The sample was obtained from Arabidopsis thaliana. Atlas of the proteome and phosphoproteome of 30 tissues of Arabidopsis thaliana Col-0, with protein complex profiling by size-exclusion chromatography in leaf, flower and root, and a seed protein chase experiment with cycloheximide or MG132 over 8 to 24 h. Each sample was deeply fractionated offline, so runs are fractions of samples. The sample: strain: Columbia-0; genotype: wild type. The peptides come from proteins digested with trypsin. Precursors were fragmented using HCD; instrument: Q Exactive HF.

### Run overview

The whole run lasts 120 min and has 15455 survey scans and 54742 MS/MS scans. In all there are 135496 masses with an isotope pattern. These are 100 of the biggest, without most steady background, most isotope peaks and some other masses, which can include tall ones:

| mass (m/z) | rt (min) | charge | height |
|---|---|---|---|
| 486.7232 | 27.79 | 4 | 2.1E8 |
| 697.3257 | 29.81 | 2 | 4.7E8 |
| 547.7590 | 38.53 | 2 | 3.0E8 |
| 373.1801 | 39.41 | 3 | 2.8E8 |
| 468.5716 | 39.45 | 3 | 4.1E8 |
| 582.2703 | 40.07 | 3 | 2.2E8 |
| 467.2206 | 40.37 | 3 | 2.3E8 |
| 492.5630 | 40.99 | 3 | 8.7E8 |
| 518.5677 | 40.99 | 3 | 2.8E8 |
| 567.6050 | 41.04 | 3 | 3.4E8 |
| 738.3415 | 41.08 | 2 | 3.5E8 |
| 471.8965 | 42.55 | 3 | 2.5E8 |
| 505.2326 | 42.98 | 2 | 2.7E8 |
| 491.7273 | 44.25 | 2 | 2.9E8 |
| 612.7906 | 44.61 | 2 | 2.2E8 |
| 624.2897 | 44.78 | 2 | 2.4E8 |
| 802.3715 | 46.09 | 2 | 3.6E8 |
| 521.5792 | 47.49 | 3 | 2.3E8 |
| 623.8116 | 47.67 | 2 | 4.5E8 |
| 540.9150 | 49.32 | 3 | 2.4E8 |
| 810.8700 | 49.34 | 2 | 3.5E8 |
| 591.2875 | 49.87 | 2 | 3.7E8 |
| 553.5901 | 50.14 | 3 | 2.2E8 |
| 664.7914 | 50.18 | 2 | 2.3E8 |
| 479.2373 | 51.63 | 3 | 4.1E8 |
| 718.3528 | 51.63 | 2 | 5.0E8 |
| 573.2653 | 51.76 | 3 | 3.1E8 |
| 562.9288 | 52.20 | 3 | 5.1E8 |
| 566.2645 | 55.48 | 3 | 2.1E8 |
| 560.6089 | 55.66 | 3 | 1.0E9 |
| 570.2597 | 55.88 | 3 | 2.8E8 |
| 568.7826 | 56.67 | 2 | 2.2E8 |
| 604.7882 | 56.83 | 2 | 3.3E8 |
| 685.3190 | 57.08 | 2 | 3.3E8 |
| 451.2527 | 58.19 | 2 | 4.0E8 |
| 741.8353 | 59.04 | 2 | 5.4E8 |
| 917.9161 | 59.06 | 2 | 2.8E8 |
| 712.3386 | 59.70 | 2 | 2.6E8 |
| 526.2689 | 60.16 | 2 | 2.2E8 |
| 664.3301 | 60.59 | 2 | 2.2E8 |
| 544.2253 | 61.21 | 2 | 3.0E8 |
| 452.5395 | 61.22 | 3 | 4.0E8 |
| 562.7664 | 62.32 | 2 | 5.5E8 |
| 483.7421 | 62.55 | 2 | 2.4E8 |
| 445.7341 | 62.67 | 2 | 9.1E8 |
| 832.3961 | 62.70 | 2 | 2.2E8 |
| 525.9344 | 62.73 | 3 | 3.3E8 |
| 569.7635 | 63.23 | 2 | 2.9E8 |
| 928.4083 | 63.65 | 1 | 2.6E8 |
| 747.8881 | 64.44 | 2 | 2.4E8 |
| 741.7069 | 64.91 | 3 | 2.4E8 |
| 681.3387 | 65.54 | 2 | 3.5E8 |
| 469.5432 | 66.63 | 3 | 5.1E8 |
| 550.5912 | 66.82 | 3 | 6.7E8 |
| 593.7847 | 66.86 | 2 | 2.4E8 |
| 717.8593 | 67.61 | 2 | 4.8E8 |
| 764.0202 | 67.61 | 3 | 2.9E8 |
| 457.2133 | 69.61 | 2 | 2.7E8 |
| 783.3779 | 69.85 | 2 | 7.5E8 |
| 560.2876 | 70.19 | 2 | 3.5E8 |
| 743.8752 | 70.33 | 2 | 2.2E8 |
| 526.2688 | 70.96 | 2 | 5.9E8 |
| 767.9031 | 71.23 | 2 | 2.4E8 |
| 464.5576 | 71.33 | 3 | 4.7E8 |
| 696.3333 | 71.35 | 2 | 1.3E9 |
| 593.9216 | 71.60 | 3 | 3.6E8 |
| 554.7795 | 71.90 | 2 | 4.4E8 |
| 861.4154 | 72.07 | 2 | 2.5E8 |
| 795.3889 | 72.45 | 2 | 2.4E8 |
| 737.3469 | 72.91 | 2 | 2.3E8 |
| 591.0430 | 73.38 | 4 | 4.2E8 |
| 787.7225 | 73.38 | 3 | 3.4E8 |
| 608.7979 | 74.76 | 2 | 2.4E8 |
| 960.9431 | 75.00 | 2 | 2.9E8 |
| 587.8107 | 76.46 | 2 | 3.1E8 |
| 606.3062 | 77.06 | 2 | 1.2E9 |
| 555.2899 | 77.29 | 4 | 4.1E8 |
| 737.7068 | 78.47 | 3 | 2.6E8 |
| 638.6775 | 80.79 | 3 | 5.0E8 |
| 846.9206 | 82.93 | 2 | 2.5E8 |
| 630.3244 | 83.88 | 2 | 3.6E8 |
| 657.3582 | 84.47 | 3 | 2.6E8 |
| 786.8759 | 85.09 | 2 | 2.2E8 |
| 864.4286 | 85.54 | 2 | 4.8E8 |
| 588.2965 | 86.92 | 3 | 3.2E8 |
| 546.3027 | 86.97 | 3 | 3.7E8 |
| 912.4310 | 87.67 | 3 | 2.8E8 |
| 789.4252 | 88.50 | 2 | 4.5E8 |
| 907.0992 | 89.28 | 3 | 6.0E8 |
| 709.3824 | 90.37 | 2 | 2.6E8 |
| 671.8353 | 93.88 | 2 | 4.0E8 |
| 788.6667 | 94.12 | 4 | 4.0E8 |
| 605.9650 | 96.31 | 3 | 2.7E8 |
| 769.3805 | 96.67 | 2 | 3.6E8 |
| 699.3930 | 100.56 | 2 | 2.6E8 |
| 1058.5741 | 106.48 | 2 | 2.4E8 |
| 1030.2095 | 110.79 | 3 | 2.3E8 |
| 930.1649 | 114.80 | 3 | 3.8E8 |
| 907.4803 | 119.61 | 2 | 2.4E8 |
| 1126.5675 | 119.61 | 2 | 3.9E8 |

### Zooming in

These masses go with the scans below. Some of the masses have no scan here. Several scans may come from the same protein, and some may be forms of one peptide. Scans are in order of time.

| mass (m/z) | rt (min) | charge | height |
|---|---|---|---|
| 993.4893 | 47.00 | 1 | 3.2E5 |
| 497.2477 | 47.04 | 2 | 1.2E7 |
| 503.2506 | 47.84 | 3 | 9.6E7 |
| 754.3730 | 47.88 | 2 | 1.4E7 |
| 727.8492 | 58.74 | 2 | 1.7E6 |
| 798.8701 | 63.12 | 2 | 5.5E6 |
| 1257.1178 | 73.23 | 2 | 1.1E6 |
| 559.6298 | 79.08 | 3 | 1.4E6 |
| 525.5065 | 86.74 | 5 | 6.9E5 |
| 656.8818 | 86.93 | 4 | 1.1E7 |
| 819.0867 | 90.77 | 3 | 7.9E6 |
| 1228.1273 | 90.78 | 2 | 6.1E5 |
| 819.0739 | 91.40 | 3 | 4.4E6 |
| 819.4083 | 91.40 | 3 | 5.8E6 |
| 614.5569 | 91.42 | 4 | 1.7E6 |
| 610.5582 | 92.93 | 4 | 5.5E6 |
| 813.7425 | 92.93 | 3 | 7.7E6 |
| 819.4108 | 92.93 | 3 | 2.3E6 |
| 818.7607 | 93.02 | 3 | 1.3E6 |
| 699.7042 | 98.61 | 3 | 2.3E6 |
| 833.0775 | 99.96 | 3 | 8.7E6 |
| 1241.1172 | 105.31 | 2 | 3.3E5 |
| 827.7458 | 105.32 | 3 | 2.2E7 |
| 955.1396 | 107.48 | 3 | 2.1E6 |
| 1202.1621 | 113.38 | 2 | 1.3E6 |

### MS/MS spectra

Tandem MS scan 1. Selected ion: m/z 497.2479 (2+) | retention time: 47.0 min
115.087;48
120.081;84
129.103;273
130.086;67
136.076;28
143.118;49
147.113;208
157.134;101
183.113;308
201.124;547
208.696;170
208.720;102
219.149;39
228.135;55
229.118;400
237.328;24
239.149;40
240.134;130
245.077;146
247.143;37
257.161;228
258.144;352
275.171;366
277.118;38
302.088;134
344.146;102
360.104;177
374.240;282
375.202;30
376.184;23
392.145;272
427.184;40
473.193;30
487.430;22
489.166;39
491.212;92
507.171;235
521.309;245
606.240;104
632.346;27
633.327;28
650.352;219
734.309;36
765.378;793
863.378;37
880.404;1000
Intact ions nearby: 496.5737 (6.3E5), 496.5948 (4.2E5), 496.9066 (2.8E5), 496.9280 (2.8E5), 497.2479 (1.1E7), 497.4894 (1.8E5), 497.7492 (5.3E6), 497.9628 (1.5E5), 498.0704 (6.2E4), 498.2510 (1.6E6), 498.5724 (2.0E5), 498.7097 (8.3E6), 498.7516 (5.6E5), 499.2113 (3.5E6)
Fragment matches:
| m/z | ion |
|---|---|
| 147.113 | y1 +K |
| 275.171 | y2 +Q |
| 374.240 | y3 +V |
| 521.309 | y4 +F |
| 650.352 | y5 +E |
| 765.378 | y6 +D |
| 880.404 | y7 +D |
| 229.118 | b2 +LD |
| 344.146 | b3 +D |
| 473.193 | b4 +E |
| 129.103 | y1-H2O |
| 130.086 | y1-NH3 |
| 257.161 | y2-H2O |
| 258.144 | y2-NH3 |
| 632.346 | y5-H2O |
| 633.327 | y5-NH3 |
| 863.378 | y7-NH3 |
| 201.124 | a2 |
| 219.149 | FV-CO internal |
| 228.135 | VQ internal |
| 245.077 | DE internal |
| 247.143 | FV internal |
| 277.118 | EF internal |
| 360.104 | DDE internal |
| 375.202 | FVQ internal |
| 376.184 | EFV internal |
| 392.145 | DEF internal |
| 491.212 | DEFV internal |
| 507.171 | DDEF internal |
| 120.081 | Imm-F |
Match: LDDEFVQK
Confidence: 99%

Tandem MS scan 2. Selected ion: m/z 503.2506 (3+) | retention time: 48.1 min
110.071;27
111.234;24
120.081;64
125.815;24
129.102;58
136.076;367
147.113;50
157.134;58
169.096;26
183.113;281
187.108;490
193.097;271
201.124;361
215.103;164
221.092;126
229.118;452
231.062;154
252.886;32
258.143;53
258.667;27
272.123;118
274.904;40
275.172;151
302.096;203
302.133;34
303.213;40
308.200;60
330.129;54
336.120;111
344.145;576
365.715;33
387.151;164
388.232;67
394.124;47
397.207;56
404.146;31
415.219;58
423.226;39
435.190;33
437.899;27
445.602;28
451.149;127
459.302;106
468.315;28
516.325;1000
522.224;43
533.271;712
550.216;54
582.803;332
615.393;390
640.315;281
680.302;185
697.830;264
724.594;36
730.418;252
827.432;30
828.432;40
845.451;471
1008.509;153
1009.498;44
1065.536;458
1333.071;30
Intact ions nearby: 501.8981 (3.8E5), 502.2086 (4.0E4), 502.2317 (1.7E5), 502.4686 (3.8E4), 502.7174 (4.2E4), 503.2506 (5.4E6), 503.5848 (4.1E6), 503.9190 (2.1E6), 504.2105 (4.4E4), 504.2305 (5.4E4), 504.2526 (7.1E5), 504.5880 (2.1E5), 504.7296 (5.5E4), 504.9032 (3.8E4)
Fragment matches:
| m/z | ion |
|---|---|
| 147.113 | y1 +K |
| 303.213 | y2 +R |
| 459.302 | y4 +GV |
| 516.325 | y5 +G |
| 258.667 | y5 2+ |
| 615.393 | y6 +V |
| 308.200 | y6 2+ |
| 730.418 | y7 +D |
| 365.715 | y7 2+ |
| 845.451 | y8 +D |
| 423.226 | y8 2+ |
| 1008.509 | y9 +Y |
| 1065.536 | y10 +G |
| 533.271 | y10 2+ |
| 582.803 | y11 2+ +V |
| 640.315 | y12 2+ +D |
| 697.830 | y13 2+ +D |
| 229.118 | b2 +LD |
| 344.145 | b3 +D |
| 129.102 | y1-H2O |
| 827.432 | y8-H2O |
| 201.124 | a2 |
| 187.108 | DV-CO internal |
| 193.097 | GY-CO internal |
| 215.103 | DV internal |
| 221.092 | GY internal |
| 231.062 | DD internal |
| 272.123 | DVG internal |
| 330.129 | DDV internal |
| 336.120 | GYD internal |
| 387.151 | DDVG internal |
| 394.124 | YDD internal |
| 435.190 | DVGY internal |
| 451.149 | GYDD internal |
| 136.076 | Imm-Y |
Match: LDDVGYDDVGGVRK
Confidence: 99%

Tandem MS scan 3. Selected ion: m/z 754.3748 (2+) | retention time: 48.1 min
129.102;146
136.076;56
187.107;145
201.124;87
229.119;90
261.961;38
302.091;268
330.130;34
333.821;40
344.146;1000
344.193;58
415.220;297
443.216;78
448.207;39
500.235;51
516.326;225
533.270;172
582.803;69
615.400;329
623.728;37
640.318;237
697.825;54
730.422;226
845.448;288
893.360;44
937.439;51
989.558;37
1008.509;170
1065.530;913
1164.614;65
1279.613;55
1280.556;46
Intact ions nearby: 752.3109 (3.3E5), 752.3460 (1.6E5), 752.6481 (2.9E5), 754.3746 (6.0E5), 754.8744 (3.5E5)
Same neutral mass as scan 2, in a different charge state and at about the same time. The peaks in common include scan 2's y7, y8, y9, y10, y10 2+, y11 2+, y12 2+ and y13 2+.
Fragment matches:
| m/z | ion |
|---|---|
| 516.326 | y5 |
| 615.400 | y6 +V |
| 730.422 | y7 +D |
| 845.448 | y8 +D |
| 1008.509 | y9 +Y |
| 1065.530 | y10 +G |
| 533.270 | y10 2+ |
| 1164.614 | y11 +V |
| 582.803 | y11 2+ |
| 1279.613 | y12 +D |
| 640.318 | y12 2+ |
| 697.825 | y13 2+ +D |
| 229.119 | b2 +LD |
| 344.146 | b3 +D |
| 443.216 | b4 +V |
| 500.235 | b5 +G |
| 893.360 | b8 +YDD |
| 129.102 | y1-H2O |
| 201.124 | a2 |
| 415.220 | a4 |
| 330.130 | DDV internal |
| 136.076 | Imm-Y |
Match: LDDVGYDDVGGVRK
Confidence: 99%

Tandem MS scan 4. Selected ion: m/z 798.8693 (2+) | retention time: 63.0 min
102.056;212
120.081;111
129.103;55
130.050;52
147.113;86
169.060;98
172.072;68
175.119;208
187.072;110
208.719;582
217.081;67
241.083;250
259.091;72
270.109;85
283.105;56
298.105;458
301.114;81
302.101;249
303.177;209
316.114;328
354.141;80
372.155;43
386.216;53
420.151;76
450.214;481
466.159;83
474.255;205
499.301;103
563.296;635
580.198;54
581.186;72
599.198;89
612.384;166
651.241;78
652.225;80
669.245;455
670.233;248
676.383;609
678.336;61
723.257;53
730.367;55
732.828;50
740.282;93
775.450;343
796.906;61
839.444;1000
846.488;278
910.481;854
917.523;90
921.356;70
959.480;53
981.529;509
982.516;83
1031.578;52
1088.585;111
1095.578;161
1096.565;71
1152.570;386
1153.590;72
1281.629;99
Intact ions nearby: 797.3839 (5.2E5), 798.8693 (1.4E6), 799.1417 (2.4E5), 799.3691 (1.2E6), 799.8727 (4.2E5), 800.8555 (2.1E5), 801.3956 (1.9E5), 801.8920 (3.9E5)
Fragment matches:
| m/z | ion |
|---|---|
| 175.119 | y1 +R |
| 303.177 | y2 +Q |
| 450.214 | y3 +M[+15.9949] |
| 563.296 | y4 +L |
| 676.383 | y5 +I |
| 839.444 | y6 +Y |
| 910.481 | y7 +A |
| 981.529 | y8 +A |
| 1152.570 | y10 +GN |
| 1281.629 | y11 +E |
| 187.072 | b2 +EG |
| 316.114 | b3 +E |
| 921.356 | b9 |
| 386.216 | y3-CH4SO |
| 499.301 | y4-CH4SO |
| 612.384 | y5-CH4SO |
| 775.450 | y6-CH4SO |
| 846.488 | y7-CH4SO |
| 917.523 | y8-CH4SO |
| 1088.585 | y10-CH4SO |
| 169.060 | b2-H2O |
| 298.105 | b3-H2O |
| 599.198 | b6-NH3 |
| 669.245 | b7-H2O |
| 670.233 | b7-NH3 |
| 740.282 | b8-H2O |
| 102.056 | a1 |
| 172.072 | GN internal |
| 241.083 | EE-H2O internal |
| 259.091 | EE internal |
| 283.105 | EGN-H2O internal |
| 301.114 | EGN internal |
Match: EGEEGNAAYILM[+15.9949]QR
Confidence: 99%

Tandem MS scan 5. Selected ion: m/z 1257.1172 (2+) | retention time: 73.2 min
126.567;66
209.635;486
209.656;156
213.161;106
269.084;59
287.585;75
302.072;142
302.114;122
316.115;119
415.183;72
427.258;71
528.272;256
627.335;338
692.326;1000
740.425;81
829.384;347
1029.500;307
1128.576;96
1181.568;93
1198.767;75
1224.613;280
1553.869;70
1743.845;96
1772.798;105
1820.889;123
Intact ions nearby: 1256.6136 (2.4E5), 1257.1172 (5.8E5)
Fragment matches:
| m/z | ion |
|---|---|
| 692.326 | y6 |
| 829.384 | y7 +H |
| 1029.500 | y9 +SL |
| 1128.576 | y10 +V |
| 1772.798 | y16 |
| 213.161 | b2 +LV |
| 427.258 | b4 +VD |
| 627.335 | b6 +EA |
| 740.425 | b7 +I |
| 1820.889 | b17 |
| 1224.613 | precursor-CH4SO 2+ |
| 316.115 | DEA internal |
| 415.183 | VDEA internal |
Match: LVVDEAINDDNSVVSLHPATM[+15.9949]EK with an M+1 precursor
Confidence: 50%
Close rivals: LVVDEAINDDNSVVSLHPSTMEK with an M+1 precursor (prob. 40%)
More than one sequence is compatible with the scan.

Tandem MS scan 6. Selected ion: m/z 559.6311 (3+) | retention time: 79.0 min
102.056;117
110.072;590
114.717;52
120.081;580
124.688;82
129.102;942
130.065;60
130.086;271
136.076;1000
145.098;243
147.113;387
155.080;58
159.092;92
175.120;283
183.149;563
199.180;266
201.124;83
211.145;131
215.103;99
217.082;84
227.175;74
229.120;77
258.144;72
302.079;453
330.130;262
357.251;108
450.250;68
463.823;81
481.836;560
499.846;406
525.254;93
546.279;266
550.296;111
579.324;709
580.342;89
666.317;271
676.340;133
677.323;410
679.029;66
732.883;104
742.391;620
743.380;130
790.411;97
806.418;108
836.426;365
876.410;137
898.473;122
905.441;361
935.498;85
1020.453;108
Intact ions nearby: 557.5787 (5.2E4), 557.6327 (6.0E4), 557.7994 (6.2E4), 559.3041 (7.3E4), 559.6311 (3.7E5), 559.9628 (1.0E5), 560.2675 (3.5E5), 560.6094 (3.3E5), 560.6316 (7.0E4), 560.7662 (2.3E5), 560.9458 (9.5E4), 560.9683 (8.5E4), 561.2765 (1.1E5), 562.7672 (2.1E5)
Fragment matches:
| m/z | ion |
|---|---|
| 175.120 | y1 +R |
| 579.324 | y5 |
| 742.391 | y6 +Y |
| 898.473 | y8 +GV |
| 450.250 | b4 |
| 666.317 | b6 +SE |
| 836.426 | b8 +LG |
| 935.498 | b9 +V |
| 743.380 | b14-NH3 2+ |
| 102.056 | Imm-E |
| 110.072 | Imm-H |
| 136.076 | Imm-Y |
Match: HQAISELGVYGAYLR
Confidence: 99%

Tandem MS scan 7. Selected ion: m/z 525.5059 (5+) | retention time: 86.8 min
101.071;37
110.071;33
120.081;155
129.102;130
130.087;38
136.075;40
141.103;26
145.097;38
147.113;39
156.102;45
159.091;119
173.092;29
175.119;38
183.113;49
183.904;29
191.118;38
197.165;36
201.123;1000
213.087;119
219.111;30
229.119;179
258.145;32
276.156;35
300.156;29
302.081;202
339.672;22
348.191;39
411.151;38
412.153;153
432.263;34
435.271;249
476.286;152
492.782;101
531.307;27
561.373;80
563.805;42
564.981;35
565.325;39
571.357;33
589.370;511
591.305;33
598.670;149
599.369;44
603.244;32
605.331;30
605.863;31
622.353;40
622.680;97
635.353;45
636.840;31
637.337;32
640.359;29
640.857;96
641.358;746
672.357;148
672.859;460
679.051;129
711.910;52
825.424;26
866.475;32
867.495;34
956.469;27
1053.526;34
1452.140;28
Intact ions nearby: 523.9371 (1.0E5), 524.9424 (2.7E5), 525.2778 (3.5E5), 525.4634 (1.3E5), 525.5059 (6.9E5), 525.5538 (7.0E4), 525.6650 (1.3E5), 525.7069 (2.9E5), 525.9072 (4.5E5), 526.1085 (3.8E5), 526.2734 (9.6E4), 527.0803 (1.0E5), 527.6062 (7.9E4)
Fragment matches:
| m/z | ion |
|---|---|
| 175.119 | y1 +R |
| 435.271 | y8 2+ |
| 492.782 | y9 2+ +D |
| 605.863 | y11 2+ +II |
| 711.910 | y13 2+ +PD |
| 564.981 | y15 3+ +NR |
| 598.670 | y16 3+ +T |
| 622.353 | y17 3+ +A |
| 641.358 | y18 3+ +G |
| 679.051 | y19 3+ +I |
| 476.286 | b4 |
| 589.370 | b5 +I |
| 571.357 | b5-H2O |
| 561.373 | a5 |
| 348.191 | TVF internal |
| 120.081 | Imm-F |
Match: KTVFIIGATNRPDIIDSALLRPGR
Confidence: 90%

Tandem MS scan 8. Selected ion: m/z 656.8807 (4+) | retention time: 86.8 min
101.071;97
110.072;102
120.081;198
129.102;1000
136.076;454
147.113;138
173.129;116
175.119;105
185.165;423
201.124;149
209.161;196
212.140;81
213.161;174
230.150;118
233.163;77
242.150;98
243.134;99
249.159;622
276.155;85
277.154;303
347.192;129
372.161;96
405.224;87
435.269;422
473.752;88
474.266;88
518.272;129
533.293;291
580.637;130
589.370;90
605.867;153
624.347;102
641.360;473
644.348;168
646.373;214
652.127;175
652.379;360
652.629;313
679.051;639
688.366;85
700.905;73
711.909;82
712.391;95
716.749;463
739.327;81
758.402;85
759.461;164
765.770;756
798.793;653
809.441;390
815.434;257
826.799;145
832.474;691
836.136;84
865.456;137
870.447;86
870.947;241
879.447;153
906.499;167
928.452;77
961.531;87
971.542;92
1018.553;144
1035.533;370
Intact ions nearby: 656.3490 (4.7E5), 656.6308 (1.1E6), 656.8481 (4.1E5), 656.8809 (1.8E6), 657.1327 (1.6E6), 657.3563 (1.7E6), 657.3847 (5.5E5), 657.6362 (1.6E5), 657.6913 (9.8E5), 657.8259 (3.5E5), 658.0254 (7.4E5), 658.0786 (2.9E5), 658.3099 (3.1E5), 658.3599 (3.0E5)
Fragment matches:
| m/z | ion |
|---|---|
| 175.119 | y1 +R |
| 435.269 | y8 2+ |
| 605.867 | y11 2+ +IID |
| 711.909 | y13 2+ +PD |
| 961.531 | y18 2+ |
| 641.360 | y18 3+ |
| 679.051 | y19 3+ +I |
| 716.749 | y20 3+ +I |
| 798.793 | y22 3+ +VF |
| 832.474 | y23 3+ +T |
| 230.150 | b2 +KT |
| 589.370 | b5 +VFI |
| 765.770 | b21 3+ |
| 212.140 | b2-H2O |
| 652.127 | precursor-H2O 4+ |
| 652.379 | precursor-NH3 4+ |
| 242.150 | IGA internal |
| 120.081 | Imm-F |
| 652.629 | precursor-NH3 4+ iso1 |
Match: KTVFIIGATNRPDIIDSALLRPGR with an M+1 precursor
Confidence: 85%
Close rivals: something unlisted (prob. 15%)

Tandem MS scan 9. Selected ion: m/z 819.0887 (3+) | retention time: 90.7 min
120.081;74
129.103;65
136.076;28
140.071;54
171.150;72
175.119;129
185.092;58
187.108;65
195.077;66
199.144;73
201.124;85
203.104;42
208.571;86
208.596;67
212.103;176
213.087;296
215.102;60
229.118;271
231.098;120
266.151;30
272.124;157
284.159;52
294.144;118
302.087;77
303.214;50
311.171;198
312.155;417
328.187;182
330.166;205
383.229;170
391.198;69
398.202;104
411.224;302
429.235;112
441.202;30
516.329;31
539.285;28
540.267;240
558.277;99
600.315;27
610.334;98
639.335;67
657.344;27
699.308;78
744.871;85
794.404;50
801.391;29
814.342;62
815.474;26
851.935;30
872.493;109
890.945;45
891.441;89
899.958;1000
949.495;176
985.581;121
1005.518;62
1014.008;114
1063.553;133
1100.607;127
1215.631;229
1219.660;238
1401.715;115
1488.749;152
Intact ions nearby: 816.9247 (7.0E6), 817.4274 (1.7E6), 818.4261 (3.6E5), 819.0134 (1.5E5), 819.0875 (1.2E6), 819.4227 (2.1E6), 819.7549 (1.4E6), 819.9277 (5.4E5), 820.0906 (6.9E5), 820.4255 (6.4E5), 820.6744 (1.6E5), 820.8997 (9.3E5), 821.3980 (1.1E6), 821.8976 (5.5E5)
Fragment matches:
| m/z | ion |
|---|---|
| 175.119 | y1 +R |
| 303.214 | y2 +K |
| 516.329 | y4 +NV |
| 815.474 | y7 +GLE |
| 872.493 | y8 +G |
| 985.581 | y9 +I |
| 1100.607 | y10 +D |
| 1215.631 | y11 +N[+0.9840] |
| 1401.715 | y12 +W |
| 1488.749 | y13 +S |
| 744.871 | y13 2+ |
| 794.404 | y14 2+ +V |
| 899.958 | y16 2+ +PN |
| 949.495 | y17 2+ +V |
| 1014.008 | y18 2+ +E |
| 1063.553 | y19 2+ +V |
| 231.098 | b2 +ET |
| 330.166 | b3 +V |
| 429.235 | b4 +V |
| 558.277 | b5 +E |
| 657.344 | b6 +V |
| 890.945 | y16-H2O 2+ |
| 891.441 | y16-NH3 2+ |
| 213.087 | b2-H2O |
| 312.155 | b3-H2O |
| 411.224 | b4-H2O |
| 540.267 | b5-H2O |
| 639.335 | b6-H2O |
| 203.104 | a2 |
| 171.150 | VV-CO internal |
| 187.108 | VS internal |
| 199.144 | VV internal |
| 201.124 | TV internal |
| 212.103 | PN internal |
| 229.118 | VE internal |
| 311.171 | VPN internal |
| 328.187 | VVE internal |
| 398.202 | PNVS internal |
| 699.308 | PNVSWN[+0.9840] internal |
Match: ETVVEVPNVSWN[+0.9840]DIGGLENVKR
Confidence: 99%

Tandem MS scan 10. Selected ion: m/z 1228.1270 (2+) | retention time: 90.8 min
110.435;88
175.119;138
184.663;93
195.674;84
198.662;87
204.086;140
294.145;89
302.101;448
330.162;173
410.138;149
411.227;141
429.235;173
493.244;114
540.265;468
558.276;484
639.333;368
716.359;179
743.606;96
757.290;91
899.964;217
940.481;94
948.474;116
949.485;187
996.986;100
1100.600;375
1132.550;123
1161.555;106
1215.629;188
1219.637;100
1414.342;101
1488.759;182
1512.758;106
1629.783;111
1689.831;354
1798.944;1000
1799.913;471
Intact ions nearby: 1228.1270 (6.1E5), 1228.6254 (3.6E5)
Same neutral mass as scan 9, in a different charge state and at about the same time. Recurring here: scan 9's b4, b5, y1, y10, y11, y13, y16 2+ and y17 2+.
Fragment matches:
| m/z | ion |
|---|---|
| 175.119 | y1 +R |
| 1100.600 | y10 |
| 1215.629 | y11 +N[+0.9840] |
| 1488.759 | y13 +SW |
| 1798.944 | y16 +PNV |
| 899.964 | y16 2+ |
| 949.485 | y17 2+ +V |
| 330.162 | b3 +ETV |
| 429.235 | b4 +V |
| 558.276 | b5 +E |
| 940.481 | y17-H2O 2+ |
| 411.227 | b4-H2O |
| 540.265 | b5-H2O |
| 639.333 | b6-H2O |
| 1132.550 | b21-NH3 2+ |
| 1219.637 | precursor-NH3 2+ |
Match: ETVVEVPNVSWN[+0.9840]DIGGLENVKR
Confidence: 90%

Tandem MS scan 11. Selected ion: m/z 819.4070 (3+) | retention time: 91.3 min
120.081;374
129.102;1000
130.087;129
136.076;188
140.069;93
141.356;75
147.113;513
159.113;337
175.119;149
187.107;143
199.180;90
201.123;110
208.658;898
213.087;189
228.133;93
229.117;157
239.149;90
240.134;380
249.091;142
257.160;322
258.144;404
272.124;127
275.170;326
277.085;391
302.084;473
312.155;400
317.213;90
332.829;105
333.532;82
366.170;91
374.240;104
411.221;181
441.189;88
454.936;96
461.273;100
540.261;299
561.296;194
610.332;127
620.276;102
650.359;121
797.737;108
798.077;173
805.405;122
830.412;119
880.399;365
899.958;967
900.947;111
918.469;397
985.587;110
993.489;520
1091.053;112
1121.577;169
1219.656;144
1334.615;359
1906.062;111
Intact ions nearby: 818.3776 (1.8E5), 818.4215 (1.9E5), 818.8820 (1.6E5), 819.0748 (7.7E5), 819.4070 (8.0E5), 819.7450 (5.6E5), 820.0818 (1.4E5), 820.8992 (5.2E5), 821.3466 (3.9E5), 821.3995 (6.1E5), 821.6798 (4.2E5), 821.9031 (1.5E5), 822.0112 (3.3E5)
Fragment matches:
| m/z | ion |
|---|---|
| 147.113 | y1 +K |
| 275.170 | y2 +Q |
| 374.240 | y3 +V |
| 650.359 | y5 +EF |
| 880.399 | y7 +DD |
| 993.489 | y8 +L |
| 1121.577 | y9 +K |
| 561.296 | y9 2+ |
| 918.469 | y15 2+ |
| 277.085 | b2 +M[+15.9949]E |
| 620.276 | b5 +SQK |
| 830.412 | b7 +PI |
| 1334.615 | b11 |
| 129.102 | y1-H2O |
| 130.087 | y1-NH3 |
| 257.160 | y2-H2O |
| 258.144 | y2-NH3 |
| 213.087 | b2-CH4SO |
| 249.091 | a2 |
| 797.737 | precursor-CH4SO 3+ |
| 120.081 | Imm-F |
| 798.077 | precursor-CH4SO 3+ iso1 |
Match: M[+15.9949]ESQKPIFDLEKLDDEFVQK with an M+1 precursor
Confidence: 99%

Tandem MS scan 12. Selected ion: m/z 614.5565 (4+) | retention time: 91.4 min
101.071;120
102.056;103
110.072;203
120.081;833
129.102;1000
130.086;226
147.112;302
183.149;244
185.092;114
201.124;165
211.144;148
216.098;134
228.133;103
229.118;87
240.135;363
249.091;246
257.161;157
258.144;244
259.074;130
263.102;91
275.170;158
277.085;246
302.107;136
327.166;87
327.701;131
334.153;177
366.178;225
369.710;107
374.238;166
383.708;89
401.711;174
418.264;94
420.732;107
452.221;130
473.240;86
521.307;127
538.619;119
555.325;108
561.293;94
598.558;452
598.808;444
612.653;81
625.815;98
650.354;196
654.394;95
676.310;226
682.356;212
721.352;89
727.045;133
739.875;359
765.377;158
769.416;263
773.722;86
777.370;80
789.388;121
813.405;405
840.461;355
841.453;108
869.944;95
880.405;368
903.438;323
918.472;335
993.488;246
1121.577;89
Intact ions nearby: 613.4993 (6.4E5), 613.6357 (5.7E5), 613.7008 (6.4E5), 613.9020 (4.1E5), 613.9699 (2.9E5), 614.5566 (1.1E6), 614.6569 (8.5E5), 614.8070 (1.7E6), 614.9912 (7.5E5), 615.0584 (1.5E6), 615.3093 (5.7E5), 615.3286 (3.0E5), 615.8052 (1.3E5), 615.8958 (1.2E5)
Compared with scan 1, this peptide measures about 1461.72 Da heavier. Shared peaks include that scan's y1, y2, y3, y4, y5, y6 and y7.
Fragment matches:
| m/z | ion |
|---|---|
| 147.112 | y1 +K |
| 275.170 | y2 +Q |
| 374.238 | y3 +V |
| 521.307 | y4 +F |
| 650.354 | y5 +E |
| 765.377 | y6 +D |
| 880.405 | y7 +D |
| 993.488 | y8 +L |
| 1121.577 | y9 +K |
| 561.293 | y9 2+ |
| 625.815 | y10 2+ +E |
| 682.356 | y11 2+ +L |
| 739.875 | y12 2+ +D |
| 813.405 | y13 2+ +F |
| 869.944 | y14 2+ +I |
| 918.472 | y15 2+ +P |
| 612.653 | y15 3+ |
| 727.045 | y18 3+ +SQK |
| 277.085 | b2 +M[+15.9949]E |
| 903.438 | b15 2+ |
| 129.102 | y1-H2O |
| 130.086 | y1-NH3 |
| 257.161 | y2-H2O |
| 258.144 | y2-NH3 |
| 259.074 | b2-H2O |
| 249.091 | a2 |
| 598.558 | precursor-CH4SO 4+ |
| 183.149 | PI-CO internal |
| 211.144 | PI internal |
| 216.098 | SQ internal |
| 228.133 | VQ internal |
| 263.102 | FD internal |
| 473.240 | PIFD internal |
| 101.071 | Imm-Q |
| 102.056 | Imm-E |
| 120.081 | Imm-F |
| 598.808 | precursor-CH4SO 4+ iso1 |
Match: M[+15.9949]ESQKPIFDLEKLDDEFVQK
Confidence: 99%
Looks chimeric with: DLHYFINVADVHLSAK (3+), giving b2 229.118, b3 366.178, y4 418.264, y5 555.325, y6 654.394, b5 676.310, y7 769.416, b6 789.388, y8 840.461

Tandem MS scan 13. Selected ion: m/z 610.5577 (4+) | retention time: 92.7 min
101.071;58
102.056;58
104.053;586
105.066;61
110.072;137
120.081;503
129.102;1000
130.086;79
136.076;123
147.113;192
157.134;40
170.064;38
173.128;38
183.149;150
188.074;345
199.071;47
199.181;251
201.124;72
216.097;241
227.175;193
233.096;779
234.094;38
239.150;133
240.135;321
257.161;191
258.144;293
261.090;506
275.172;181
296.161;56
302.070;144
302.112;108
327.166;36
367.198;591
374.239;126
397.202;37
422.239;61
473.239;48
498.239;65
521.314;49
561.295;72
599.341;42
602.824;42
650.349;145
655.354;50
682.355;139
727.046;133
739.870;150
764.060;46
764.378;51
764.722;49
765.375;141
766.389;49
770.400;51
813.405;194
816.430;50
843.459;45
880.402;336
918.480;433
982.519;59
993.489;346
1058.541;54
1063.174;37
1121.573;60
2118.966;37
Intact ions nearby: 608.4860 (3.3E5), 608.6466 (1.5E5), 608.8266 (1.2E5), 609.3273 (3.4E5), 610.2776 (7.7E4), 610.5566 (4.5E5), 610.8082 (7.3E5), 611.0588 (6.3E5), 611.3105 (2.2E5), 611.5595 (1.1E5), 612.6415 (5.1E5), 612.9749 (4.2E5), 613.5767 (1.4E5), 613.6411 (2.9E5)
Compared with scan 12, the neutral mass is about 16.00 Da lighter. Recurring here: that scan's y8, y9, y9 2+, y11 2+, y12 2+, y13 2+, y15 2+ and y18 3+. Moved by the same mass: that scan's b2 to 261.090.
Fragment matches:
| m/z | ion |
|---|---|
| 147.113 | y1 +K |
| 275.172 | y2 +Q |
| 374.239 | y3 +V |
| 521.314 | y4 +F |
| 650.349 | y5 +E |
| 765.375 | y6 +D |
| 880.402 | y7 +D |
| 993.489 | y8 +L |
| 1121.573 | y9 +K |
| 561.295 | y9 2+ |
| 682.355 | y11 2+ +LE |
| 739.870 | y12 2+ +D |
| 813.405 | y13 2+ +F |
| 918.480 | y15 2+ +PI |
| 982.519 | y16 2+ +K |
| 655.354 | y16 3+ |
| 727.046 | y18 3+ +SQ |
| 261.090 | b2 +ME |
| 129.102 | y1-H2O |
| 130.086 | y1-NH3 |
| 257.161 | y2-H2O |
| 258.144 | y2-NH3 |
| 233.096 | a2 |
| 216.097 | SQ internal |
| 473.239 | PIFD internal |
| 101.071 | Imm-Q |
| 102.056 | Imm-E |
| 104.053 | Imm-M |
| 120.081 | Imm-F |
Match: MESQKPIFDLEKLDDEFVQK
Confidence: 99%

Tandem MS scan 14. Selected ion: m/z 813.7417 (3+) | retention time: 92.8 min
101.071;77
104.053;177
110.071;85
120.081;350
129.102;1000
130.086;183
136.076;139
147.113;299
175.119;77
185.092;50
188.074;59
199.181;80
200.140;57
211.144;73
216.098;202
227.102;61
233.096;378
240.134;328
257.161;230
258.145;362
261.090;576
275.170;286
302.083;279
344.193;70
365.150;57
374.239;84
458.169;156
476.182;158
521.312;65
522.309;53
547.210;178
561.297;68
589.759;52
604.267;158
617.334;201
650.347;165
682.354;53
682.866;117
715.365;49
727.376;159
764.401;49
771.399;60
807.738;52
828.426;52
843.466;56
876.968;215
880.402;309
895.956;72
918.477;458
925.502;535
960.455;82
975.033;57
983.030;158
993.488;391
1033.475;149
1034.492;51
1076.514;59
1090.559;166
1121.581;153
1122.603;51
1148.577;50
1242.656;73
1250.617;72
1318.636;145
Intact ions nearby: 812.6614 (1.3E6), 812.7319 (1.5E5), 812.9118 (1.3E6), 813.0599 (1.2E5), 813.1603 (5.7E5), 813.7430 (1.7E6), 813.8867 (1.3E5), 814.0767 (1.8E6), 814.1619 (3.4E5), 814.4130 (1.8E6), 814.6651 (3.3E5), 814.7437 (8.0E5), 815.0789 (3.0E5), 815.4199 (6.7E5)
The same neutral mass as scan 13, at another charge and at about the same time. Recurring here: that scan's y4, y5, y7, y8, y9, y9 2+, y11 2+ and y15 2+.
Fragment matches:
| m/z | ion |
|---|---|
| 147.113 | y1 +K |
| 275.170 | y2 +Q |
| 374.239 | y3 +V |
| 521.312 | y4 +F |
| 650.347 | y5 +E |
| 880.402 | y7 +DD |
| 993.488 | y8 +L |
| 1121.581 | y9 +K |
| 561.297 | y9 2+ |
| 1250.617 | y10 +E |
| 682.354 | y11 2+ +L |
| 918.477 | y15 2+ |
| 261.090 | b2 +ME |
| 476.182 | b4 +SQ |
| 604.267 | b5 +K |
| 1076.514 | b9 |
| 1318.636 | b11 +LE |
| 1033.475 | b17 2+ |
| 129.102 | y1-H2O |
| 130.086 | y1-NH3 |
| 257.161 | y2-H2O |
| 258.145 | y2-NH3 |
| 458.169 | b4-H2O |
| 715.365 | b12-NH3 2+ |
| 771.399 | b13-H2O 2+ |
| 233.096 | a2 |
| 807.738 | precursor-H2O 3+ |
| 211.144 | PI internal |
| 216.098 | SQ internal |
| 344.193 | SQK internal |
| 101.071 | Imm-Q |
| 104.053 | Imm-M |
| 120.081 | Imm-F |
Match: MESQKPIFDLEKLDDEFVQK
Confidence: 99%

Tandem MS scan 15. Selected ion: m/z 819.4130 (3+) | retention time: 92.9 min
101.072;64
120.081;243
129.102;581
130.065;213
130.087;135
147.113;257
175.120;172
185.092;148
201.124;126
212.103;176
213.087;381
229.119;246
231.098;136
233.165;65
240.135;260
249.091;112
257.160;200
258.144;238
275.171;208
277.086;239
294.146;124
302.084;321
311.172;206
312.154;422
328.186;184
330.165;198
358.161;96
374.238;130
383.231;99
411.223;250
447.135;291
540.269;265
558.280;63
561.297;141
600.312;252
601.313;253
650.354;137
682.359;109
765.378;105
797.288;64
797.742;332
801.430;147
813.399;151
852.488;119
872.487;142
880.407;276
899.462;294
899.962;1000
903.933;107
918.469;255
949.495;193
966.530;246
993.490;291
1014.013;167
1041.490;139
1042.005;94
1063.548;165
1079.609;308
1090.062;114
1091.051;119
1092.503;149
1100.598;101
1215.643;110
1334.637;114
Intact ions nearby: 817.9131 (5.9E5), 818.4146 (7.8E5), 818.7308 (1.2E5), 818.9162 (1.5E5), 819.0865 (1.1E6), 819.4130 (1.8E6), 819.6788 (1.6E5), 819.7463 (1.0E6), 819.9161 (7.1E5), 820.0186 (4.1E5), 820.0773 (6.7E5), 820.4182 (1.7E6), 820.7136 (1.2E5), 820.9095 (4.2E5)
Fragment matches:
| m/z | ion |
|---|---|
| 147.113 | y1 +K |
| 275.171 | y2 +Q |
| 374.238 | y3 +V |
| 650.354 | y5 +EF |
| 765.378 | y6 +D |
| 880.407 | y7 +D |
| 993.490 | y8 +L |
| 561.297 | y9 2+ +K |
| 682.359 | y11 2+ +LE |
| 813.399 | y13 2+ +FD |
| 918.469 | y15 2+ +PI |
| 1090.062 | y18 2+ +SQK |
| 277.086 | b2 +M[+15.9949]E |
| 1092.503 | b9 |
| 1334.637 | b11 +LE |
| 1041.490 | b17 2+ |
| 129.102 | y1-H2O |
| 130.087 | y1-NH3 |
| 257.160 | y2-H2O |
| 258.144 | y2-NH3 |
| 213.087 | b2-CH4SO |
| 249.091 | a2 |
| 797.742 | precursor-CH4SO 3+ |
| 358.161 | DLE internal |
| 101.072 | Imm-Q |
| 120.081 | Imm-F |
Match: M[+15.9949]ESQKPIFDLEKLDDEFVQK with an M+1 precursor
Confidence: 99%

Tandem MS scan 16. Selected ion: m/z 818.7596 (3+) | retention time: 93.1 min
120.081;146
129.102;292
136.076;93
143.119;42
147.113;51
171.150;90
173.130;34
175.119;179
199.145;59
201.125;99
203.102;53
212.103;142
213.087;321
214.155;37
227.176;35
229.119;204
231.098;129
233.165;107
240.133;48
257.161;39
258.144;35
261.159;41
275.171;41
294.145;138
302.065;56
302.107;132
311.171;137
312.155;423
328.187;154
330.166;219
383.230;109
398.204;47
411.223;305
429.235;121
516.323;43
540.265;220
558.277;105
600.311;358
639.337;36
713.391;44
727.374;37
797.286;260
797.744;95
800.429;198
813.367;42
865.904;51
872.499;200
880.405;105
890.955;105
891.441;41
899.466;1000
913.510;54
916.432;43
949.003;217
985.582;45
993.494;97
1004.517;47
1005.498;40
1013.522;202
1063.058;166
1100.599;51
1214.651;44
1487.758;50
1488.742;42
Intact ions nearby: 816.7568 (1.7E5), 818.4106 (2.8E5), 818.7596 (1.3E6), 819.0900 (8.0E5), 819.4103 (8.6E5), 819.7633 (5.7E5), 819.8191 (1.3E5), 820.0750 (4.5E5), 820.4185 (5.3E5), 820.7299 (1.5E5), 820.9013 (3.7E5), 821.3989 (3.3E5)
Compared with scan 10, this peptide measures about 0.98 Da lighter. Recurring here: that scan's b3, b4, b5, y1 and y10. Shifted by that mass, divided by the ion's charge: scan 10's y11 to 1214.651, y13 to 1487.758, y16 2+ to 899.466, y17 2+ to 949.003.
Fragment matches:
| m/z | ion |
|---|---|
| 175.119 | y1 +R |
| 516.323 | y4 +NVK |
| 872.499 | y8 |
| 985.582 | y9 +I |
| 1100.599 | y10 +D |
| 1214.651 | y11 +N |
| 1487.758 | y13 +SW |
| 899.466 | y16 2+ +PNV |
| 949.003 | y17 2+ +V |
| 1013.522 | y18 2+ +E |
| 1063.058 | y19 2+ +V |
| 231.098 | b2 +ET |
| 330.166 | b3 +V |
| 429.235 | b4 +V |
| 558.277 | b5 +E |
| 890.955 | y16-NH3 2+ |
| 1004.517 | y18-H2O 2+ |
| 213.087 | b2-H2O |
| 312.155 | b3-H2O |
| 411.223 | b4-H2O |
| 540.265 | b5-H2O |
| 639.337 | b6-H2O |
| 203.102 | a2 |
| 171.150 | VV-CO internal |
| 173.130 | TV-CO internal |
| 199.145 | VV internal |
| 201.125 | TV internal |
| 212.103 | PN internal |
| 229.119 | VE internal |
| 311.171 | VPN internal |
| 328.187 | VVE internal |
| 398.204 | PNVS internal |
Match: ETVVEVPNVSWNDIGGLENVKR
Confidence: 99%

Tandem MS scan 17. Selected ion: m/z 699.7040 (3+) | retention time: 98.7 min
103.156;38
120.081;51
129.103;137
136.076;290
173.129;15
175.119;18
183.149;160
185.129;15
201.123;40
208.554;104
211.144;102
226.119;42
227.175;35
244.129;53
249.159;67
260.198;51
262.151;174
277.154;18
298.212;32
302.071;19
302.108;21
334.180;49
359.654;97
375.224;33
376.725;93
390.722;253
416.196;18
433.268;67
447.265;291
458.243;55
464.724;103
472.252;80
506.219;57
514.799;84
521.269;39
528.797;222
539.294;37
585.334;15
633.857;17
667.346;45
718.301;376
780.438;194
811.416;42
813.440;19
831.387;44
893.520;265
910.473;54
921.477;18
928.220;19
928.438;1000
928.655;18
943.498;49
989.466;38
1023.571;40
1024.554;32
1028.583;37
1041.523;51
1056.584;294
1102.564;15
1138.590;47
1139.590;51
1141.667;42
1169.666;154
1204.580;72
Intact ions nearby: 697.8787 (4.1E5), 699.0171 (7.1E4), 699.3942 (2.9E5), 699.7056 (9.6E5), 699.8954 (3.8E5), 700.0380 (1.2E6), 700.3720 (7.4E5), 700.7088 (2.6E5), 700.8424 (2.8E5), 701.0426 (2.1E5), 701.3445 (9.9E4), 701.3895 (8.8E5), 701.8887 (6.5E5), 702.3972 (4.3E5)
Fragment matches:
| m/z | ion |
|---|---|
| 175.119 | y1 +R |
| 262.151 | y2 +S |
| 506.219 | y4 +ED |
| 718.301 | y6 +PD |
| 359.654 | y6 2+ |
| 831.387 | y7 +L |
| 416.196 | y7 2+ |
| 928.438 | y8 +P |
| 464.724 | y8 2+ |
| 1041.523 | y9 +I |
| 521.269 | y9 2+ |
| 1204.580 | y10 +Y |
| 539.294 | b5 |
| 667.346 | b6 +Q |
| 334.180 | b6 2+ |
| 780.438 | b7 +L |
| 390.722 | b7 2+ |
| 893.520 | b8 +I |
| 447.265 | b8 2+ |
| 1056.584 | b9 +Y |
| 528.797 | b9 2+ |
| 1169.666 | b10 +I |
| 585.334 | b10 2+ |
| 1028.583 | a9 |
| 1141.667 | a10 |
| 183.149 | IP-CO internal |
| 211.144 | IP internal |
| 227.175 | LI internal |
| 249.159 | IY-CO internal |
| 277.154 | IY internal |
| 136.076 | Imm-Y |
Match: PGRLDQLIYIPLPDEDSR
Confidence: 99%

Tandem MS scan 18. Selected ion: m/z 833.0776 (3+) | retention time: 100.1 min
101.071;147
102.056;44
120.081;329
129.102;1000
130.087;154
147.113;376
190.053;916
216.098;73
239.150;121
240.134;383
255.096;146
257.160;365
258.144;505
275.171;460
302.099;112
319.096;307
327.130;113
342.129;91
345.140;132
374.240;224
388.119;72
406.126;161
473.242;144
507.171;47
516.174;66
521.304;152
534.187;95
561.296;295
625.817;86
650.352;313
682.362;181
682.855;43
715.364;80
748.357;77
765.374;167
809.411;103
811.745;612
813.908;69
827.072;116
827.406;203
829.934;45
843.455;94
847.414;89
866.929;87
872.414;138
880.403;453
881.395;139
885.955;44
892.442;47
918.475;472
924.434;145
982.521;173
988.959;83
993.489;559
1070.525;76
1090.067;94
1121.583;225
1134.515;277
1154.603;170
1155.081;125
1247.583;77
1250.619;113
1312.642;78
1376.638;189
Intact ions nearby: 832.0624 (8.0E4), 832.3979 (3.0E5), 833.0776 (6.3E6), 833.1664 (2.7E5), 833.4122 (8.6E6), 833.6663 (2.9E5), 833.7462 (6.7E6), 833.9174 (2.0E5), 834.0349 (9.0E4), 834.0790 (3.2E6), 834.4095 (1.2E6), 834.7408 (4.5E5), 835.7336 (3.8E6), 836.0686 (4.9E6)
Against scan 12, the neutral mass is about 42.01 Da heavier. Shared peaks include that scan's y6, y7, y8, y9, y9 2+, y10 2+, y11 2+ and y15 2+. Shifted by that mass, divided by the ion's charge: scan 12's b2 to 319.096, b15 2+ to 924.434.
Fragment matches:
| m/z | ion |
|---|---|
| 147.113 | y1 +K |
| 275.171 | y2 +Q |
| 374.240 | y3 +V |
| 521.304 | y4 +F |
| 650.352 | y5 +E |
| 765.374 | y6 +D |
| 880.403 | y7 +D |
| 993.489 | y8 +L |
| 1121.583 | y9 +K |
| 561.296 | y9 2+ |
| 1250.619 | y10 +E |
| 625.817 | y10 2+ |
| 682.362 | y11 2+ +L |
| 918.475 | y15 2+ |
| 982.521 | y16 2+ +K |
| 1090.067 | y18 2+ +SQ |
| 190.053 | b1 +[+42.0106]-M[+15.9949] |
| 319.096 | b2 +E |
| 406.126 | b3 +S |
| 534.187 | b4 +Q |
| 872.414 | b7 +KPI |
| 1134.515 | b9 +FD |
| 1376.638 | b11 +LE |
| 809.411 | b13 2+ +KL |
| 866.929 | b14 2+ +D |
| 924.434 | b15 2+ +D |
| 988.959 | b16 2+ +E |
| 129.102 | y1-H2O |
| 130.087 | y1-NH3 |
| 257.160 | y2-H2O |
| 258.144 | y2-NH3 |
| 748.357 | y6-NH3 |
| 255.096 | b2-CH4SO |
| 342.129 | b3-CH4SO |
| 388.119 | b3-H2O |
| 516.174 | b4-H2O |
| 1312.642 | b11-CH4SO |
| 811.745 | precursor-CH4SO 3+ |
| 827.072 | precursor-H2O 3+ |
| 827.406 | precursor-NH3 3+ |
| 216.098 | SQ internal |
| 327.130 | ESQ-H2O internal |
| 345.140 | ESQ internal |
| 473.242 | PIFD internal |
| 507.171 | DDEF internal |
| 715.364 | PIFDLE internal |
| 101.071 | Imm-Q |
| 102.056 | Imm-E |
| 120.081 | Imm-F |
Match: [+42.0106]-M[+15.9949]ESQKPIFDLEKLDDEFVQK
Confidence: 99%

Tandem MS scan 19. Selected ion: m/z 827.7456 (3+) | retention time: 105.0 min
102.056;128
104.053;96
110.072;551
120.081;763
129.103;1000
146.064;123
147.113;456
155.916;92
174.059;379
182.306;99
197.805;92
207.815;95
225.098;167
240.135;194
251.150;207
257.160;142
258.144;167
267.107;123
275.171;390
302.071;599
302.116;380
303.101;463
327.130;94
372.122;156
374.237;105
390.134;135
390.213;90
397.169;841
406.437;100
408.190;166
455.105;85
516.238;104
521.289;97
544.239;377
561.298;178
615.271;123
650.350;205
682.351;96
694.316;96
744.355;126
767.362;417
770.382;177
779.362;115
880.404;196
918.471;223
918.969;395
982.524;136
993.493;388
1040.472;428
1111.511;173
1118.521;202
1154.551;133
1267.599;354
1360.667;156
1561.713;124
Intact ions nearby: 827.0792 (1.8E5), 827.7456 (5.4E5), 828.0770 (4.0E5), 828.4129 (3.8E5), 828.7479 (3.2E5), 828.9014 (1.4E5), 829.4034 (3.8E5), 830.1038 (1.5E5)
Relative to scan 18, the neutral mass is about 16.00 Da lighter. Recurring here: scan 18's y3, y5, y7, y8, y9 2+, y11 2+, y15 2+ and y16 2+. Moved by the same mass: that scan's b1 to 174.059, b2 to 303.101, b3 to 390.134, b9 to 1118.521, b11 to 1360.667.
Fragment matches:
| m/z | ion |
|---|---|
| 147.113 | y1 +K |
| 275.171 | y2 +Q |
| 374.237 | y3 +V |
| 650.350 | y5 +EF |
| 880.404 | y7 +DD |
| 993.493 | y8 +L |
| 561.298 | y9 2+ +K |
| 682.351 | y11 2+ +LE |
| 918.471 | y15 2+ |
| 982.524 | y16 2+ +K |
| 174.059 | b1 +[+42.0106]-M |
| 303.101 | b2 +E |
| 390.134 | b3 +S |
| 1118.521 | b9 |
| 1360.667 | b11 +LE |
| 129.103 | y1-H2O |
| 257.160 | y2-H2O |
| 258.144 | y2-NH3 |
| 372.122 | b3-H2O |
| 146.064 | a1 |
| 102.056 | Imm-E |
| 104.053 | Imm-M |
| 120.081 | Imm-F |
| 918.969 | y15 2+ iso1 |
Match: [+42.0106]-MESQKPIFDLEKLDDEFVQK
Confidence: 99%

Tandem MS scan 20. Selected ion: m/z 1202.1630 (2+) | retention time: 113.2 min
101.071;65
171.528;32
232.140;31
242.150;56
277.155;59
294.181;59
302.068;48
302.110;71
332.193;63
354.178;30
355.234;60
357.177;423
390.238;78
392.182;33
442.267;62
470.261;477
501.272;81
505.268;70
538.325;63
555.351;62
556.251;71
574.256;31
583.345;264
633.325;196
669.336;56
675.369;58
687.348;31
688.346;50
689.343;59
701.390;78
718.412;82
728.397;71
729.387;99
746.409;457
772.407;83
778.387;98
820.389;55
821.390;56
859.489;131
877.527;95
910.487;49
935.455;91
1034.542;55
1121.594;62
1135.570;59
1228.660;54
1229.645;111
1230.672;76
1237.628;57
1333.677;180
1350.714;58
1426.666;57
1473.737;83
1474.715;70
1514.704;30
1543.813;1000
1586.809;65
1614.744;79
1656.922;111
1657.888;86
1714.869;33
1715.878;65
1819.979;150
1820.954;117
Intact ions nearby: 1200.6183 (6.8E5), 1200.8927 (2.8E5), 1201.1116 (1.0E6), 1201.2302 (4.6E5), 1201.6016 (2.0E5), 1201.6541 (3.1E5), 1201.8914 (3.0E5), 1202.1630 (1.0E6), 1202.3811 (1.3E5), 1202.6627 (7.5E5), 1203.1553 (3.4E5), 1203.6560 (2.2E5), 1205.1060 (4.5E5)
Fragment matches:
| m/z | ion |
|---|---|
| 294.181 | y2 +FK |
| 877.527 | y7 |
| 1121.594 | y9 +ED |
| 1333.677 | y11 +PD |
| 1543.813 | y13 +PL |
| 772.407 | y13 2+ |
| 910.487 | y15 2+ +YI |
| 357.177 | b3 +LDQ |
| 470.261 | b4 +L |
| 583.345 | b5 +I |
| 746.409 | b6 +Y |
| 859.489 | b7 +I |
| 277.155 | y2-NH3 |
| 390.238 | y3-NH3 |
| 728.397 | b6-H2O |
| 729.387 | b6-NH3 |
| 442.267 | a4 |
| 555.351 | a5 |
| 718.412 | a6 |
| 242.150 | QL internal |
| 355.234 | QLI internal |
| 101.071 | Imm-Q |
Match: LDQLIYIPLPDEDSRLNIFK with an M+1 precursor
Confidence: 90%

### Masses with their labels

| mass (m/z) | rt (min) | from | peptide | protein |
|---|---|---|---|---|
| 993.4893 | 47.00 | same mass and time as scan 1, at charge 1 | LDDEFVQK | GSH2 |
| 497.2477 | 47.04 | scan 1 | LDDEFVQK | GSH2 |
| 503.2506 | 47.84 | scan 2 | LDDVGYDDVGGVRK | CDC48A |
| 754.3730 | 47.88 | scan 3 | LDDVGYDDVGGVRK | CDC48A |
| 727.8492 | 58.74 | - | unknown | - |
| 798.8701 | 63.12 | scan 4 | EGEEGNAAYILM[+15.9949]QR | GSH2 |
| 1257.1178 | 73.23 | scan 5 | LVVDEAINDDNSVVSLHPATM[+15.9949]EK with an M+1 precursor (uncertain) | CDC48A, if the peptide is right |
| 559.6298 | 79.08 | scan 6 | HQAISELGVYGAYLR | GSH2 |
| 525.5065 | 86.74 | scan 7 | KTVFIIGATNRPDIIDSALLRPGR | CDC48A (or a close relative) |
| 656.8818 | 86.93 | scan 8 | KTVFIIGATNRPDIIDSALLRPGR with an M+1 precursor | CDC48A (or a close relative) |
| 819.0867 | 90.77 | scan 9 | ETVVEVPNVSWN[+0.9840]DIGGLENVKR | CDC48A |
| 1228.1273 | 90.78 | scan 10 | ETVVEVPNVSWN[+0.9840]DIGGLENVKR | CDC48A |
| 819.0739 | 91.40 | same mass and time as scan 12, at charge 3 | M[+15.9949]ESQKPIFDLEKLDDEFVQK | GSH2 |
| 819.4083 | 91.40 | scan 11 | M[+15.9949]ESQKPIFDLEKLDDEFVQK with an M+1 precursor | GSH2 |
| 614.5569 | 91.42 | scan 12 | M[+15.9949]ESQKPIFDLEKLDDEFVQK | GSH2 |
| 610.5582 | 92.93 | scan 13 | MESQKPIFDLEKLDDEFVQK | GSH2 |
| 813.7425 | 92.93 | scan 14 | MESQKPIFDLEKLDDEFVQK | GSH2 |
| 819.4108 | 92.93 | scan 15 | M[+15.9949]ESQKPIFDLEKLDDEFVQK with an M+1 precursor | GSH2 |
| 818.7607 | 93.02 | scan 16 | ETVVEVPNVSWNDIGGLENVKR | CDC48A |
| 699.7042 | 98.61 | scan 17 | PGRLDQLIYIPLPDEDSR | CDC48A (or a close relative) |
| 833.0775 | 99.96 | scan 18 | [+42.0106]-M[+15.9949]ESQKPIFDLEKLDDEFVQK | GSH2 |
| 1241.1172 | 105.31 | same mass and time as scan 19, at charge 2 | [+42.0106]-MESQKPIFDLEKLDDEFVQK | GSH2 |
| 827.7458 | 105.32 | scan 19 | [+42.0106]-MESQKPIFDLEKLDDEFVQK | GSH2 |
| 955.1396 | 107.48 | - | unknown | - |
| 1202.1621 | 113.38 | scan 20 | LDQLIYIPLPDEDSRLNIFK with an M+1 precursor | CDC48A (or a close relative) |

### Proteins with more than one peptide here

- Scans 1, 4, 6, 11, 12, 13, 14, 15, 18 and 19: 4 peptides of Glutathione synthetase, chloroplastic (GSH2, P46416). These scans cover residues 62-81, 453-466 and 485-499 of its 539 residues.
- Scans 2, 3, 7, 8, 9, 10, 16, 17 and 20: 5 peptides of Cell division control protein 48 homolog A (CDC48A, P54609). These scans cover residues 201-214, 469-490 and 619-662 of its 809 residues. 3 of the peptides could also come from a close relative. Scan 5 may belong here too.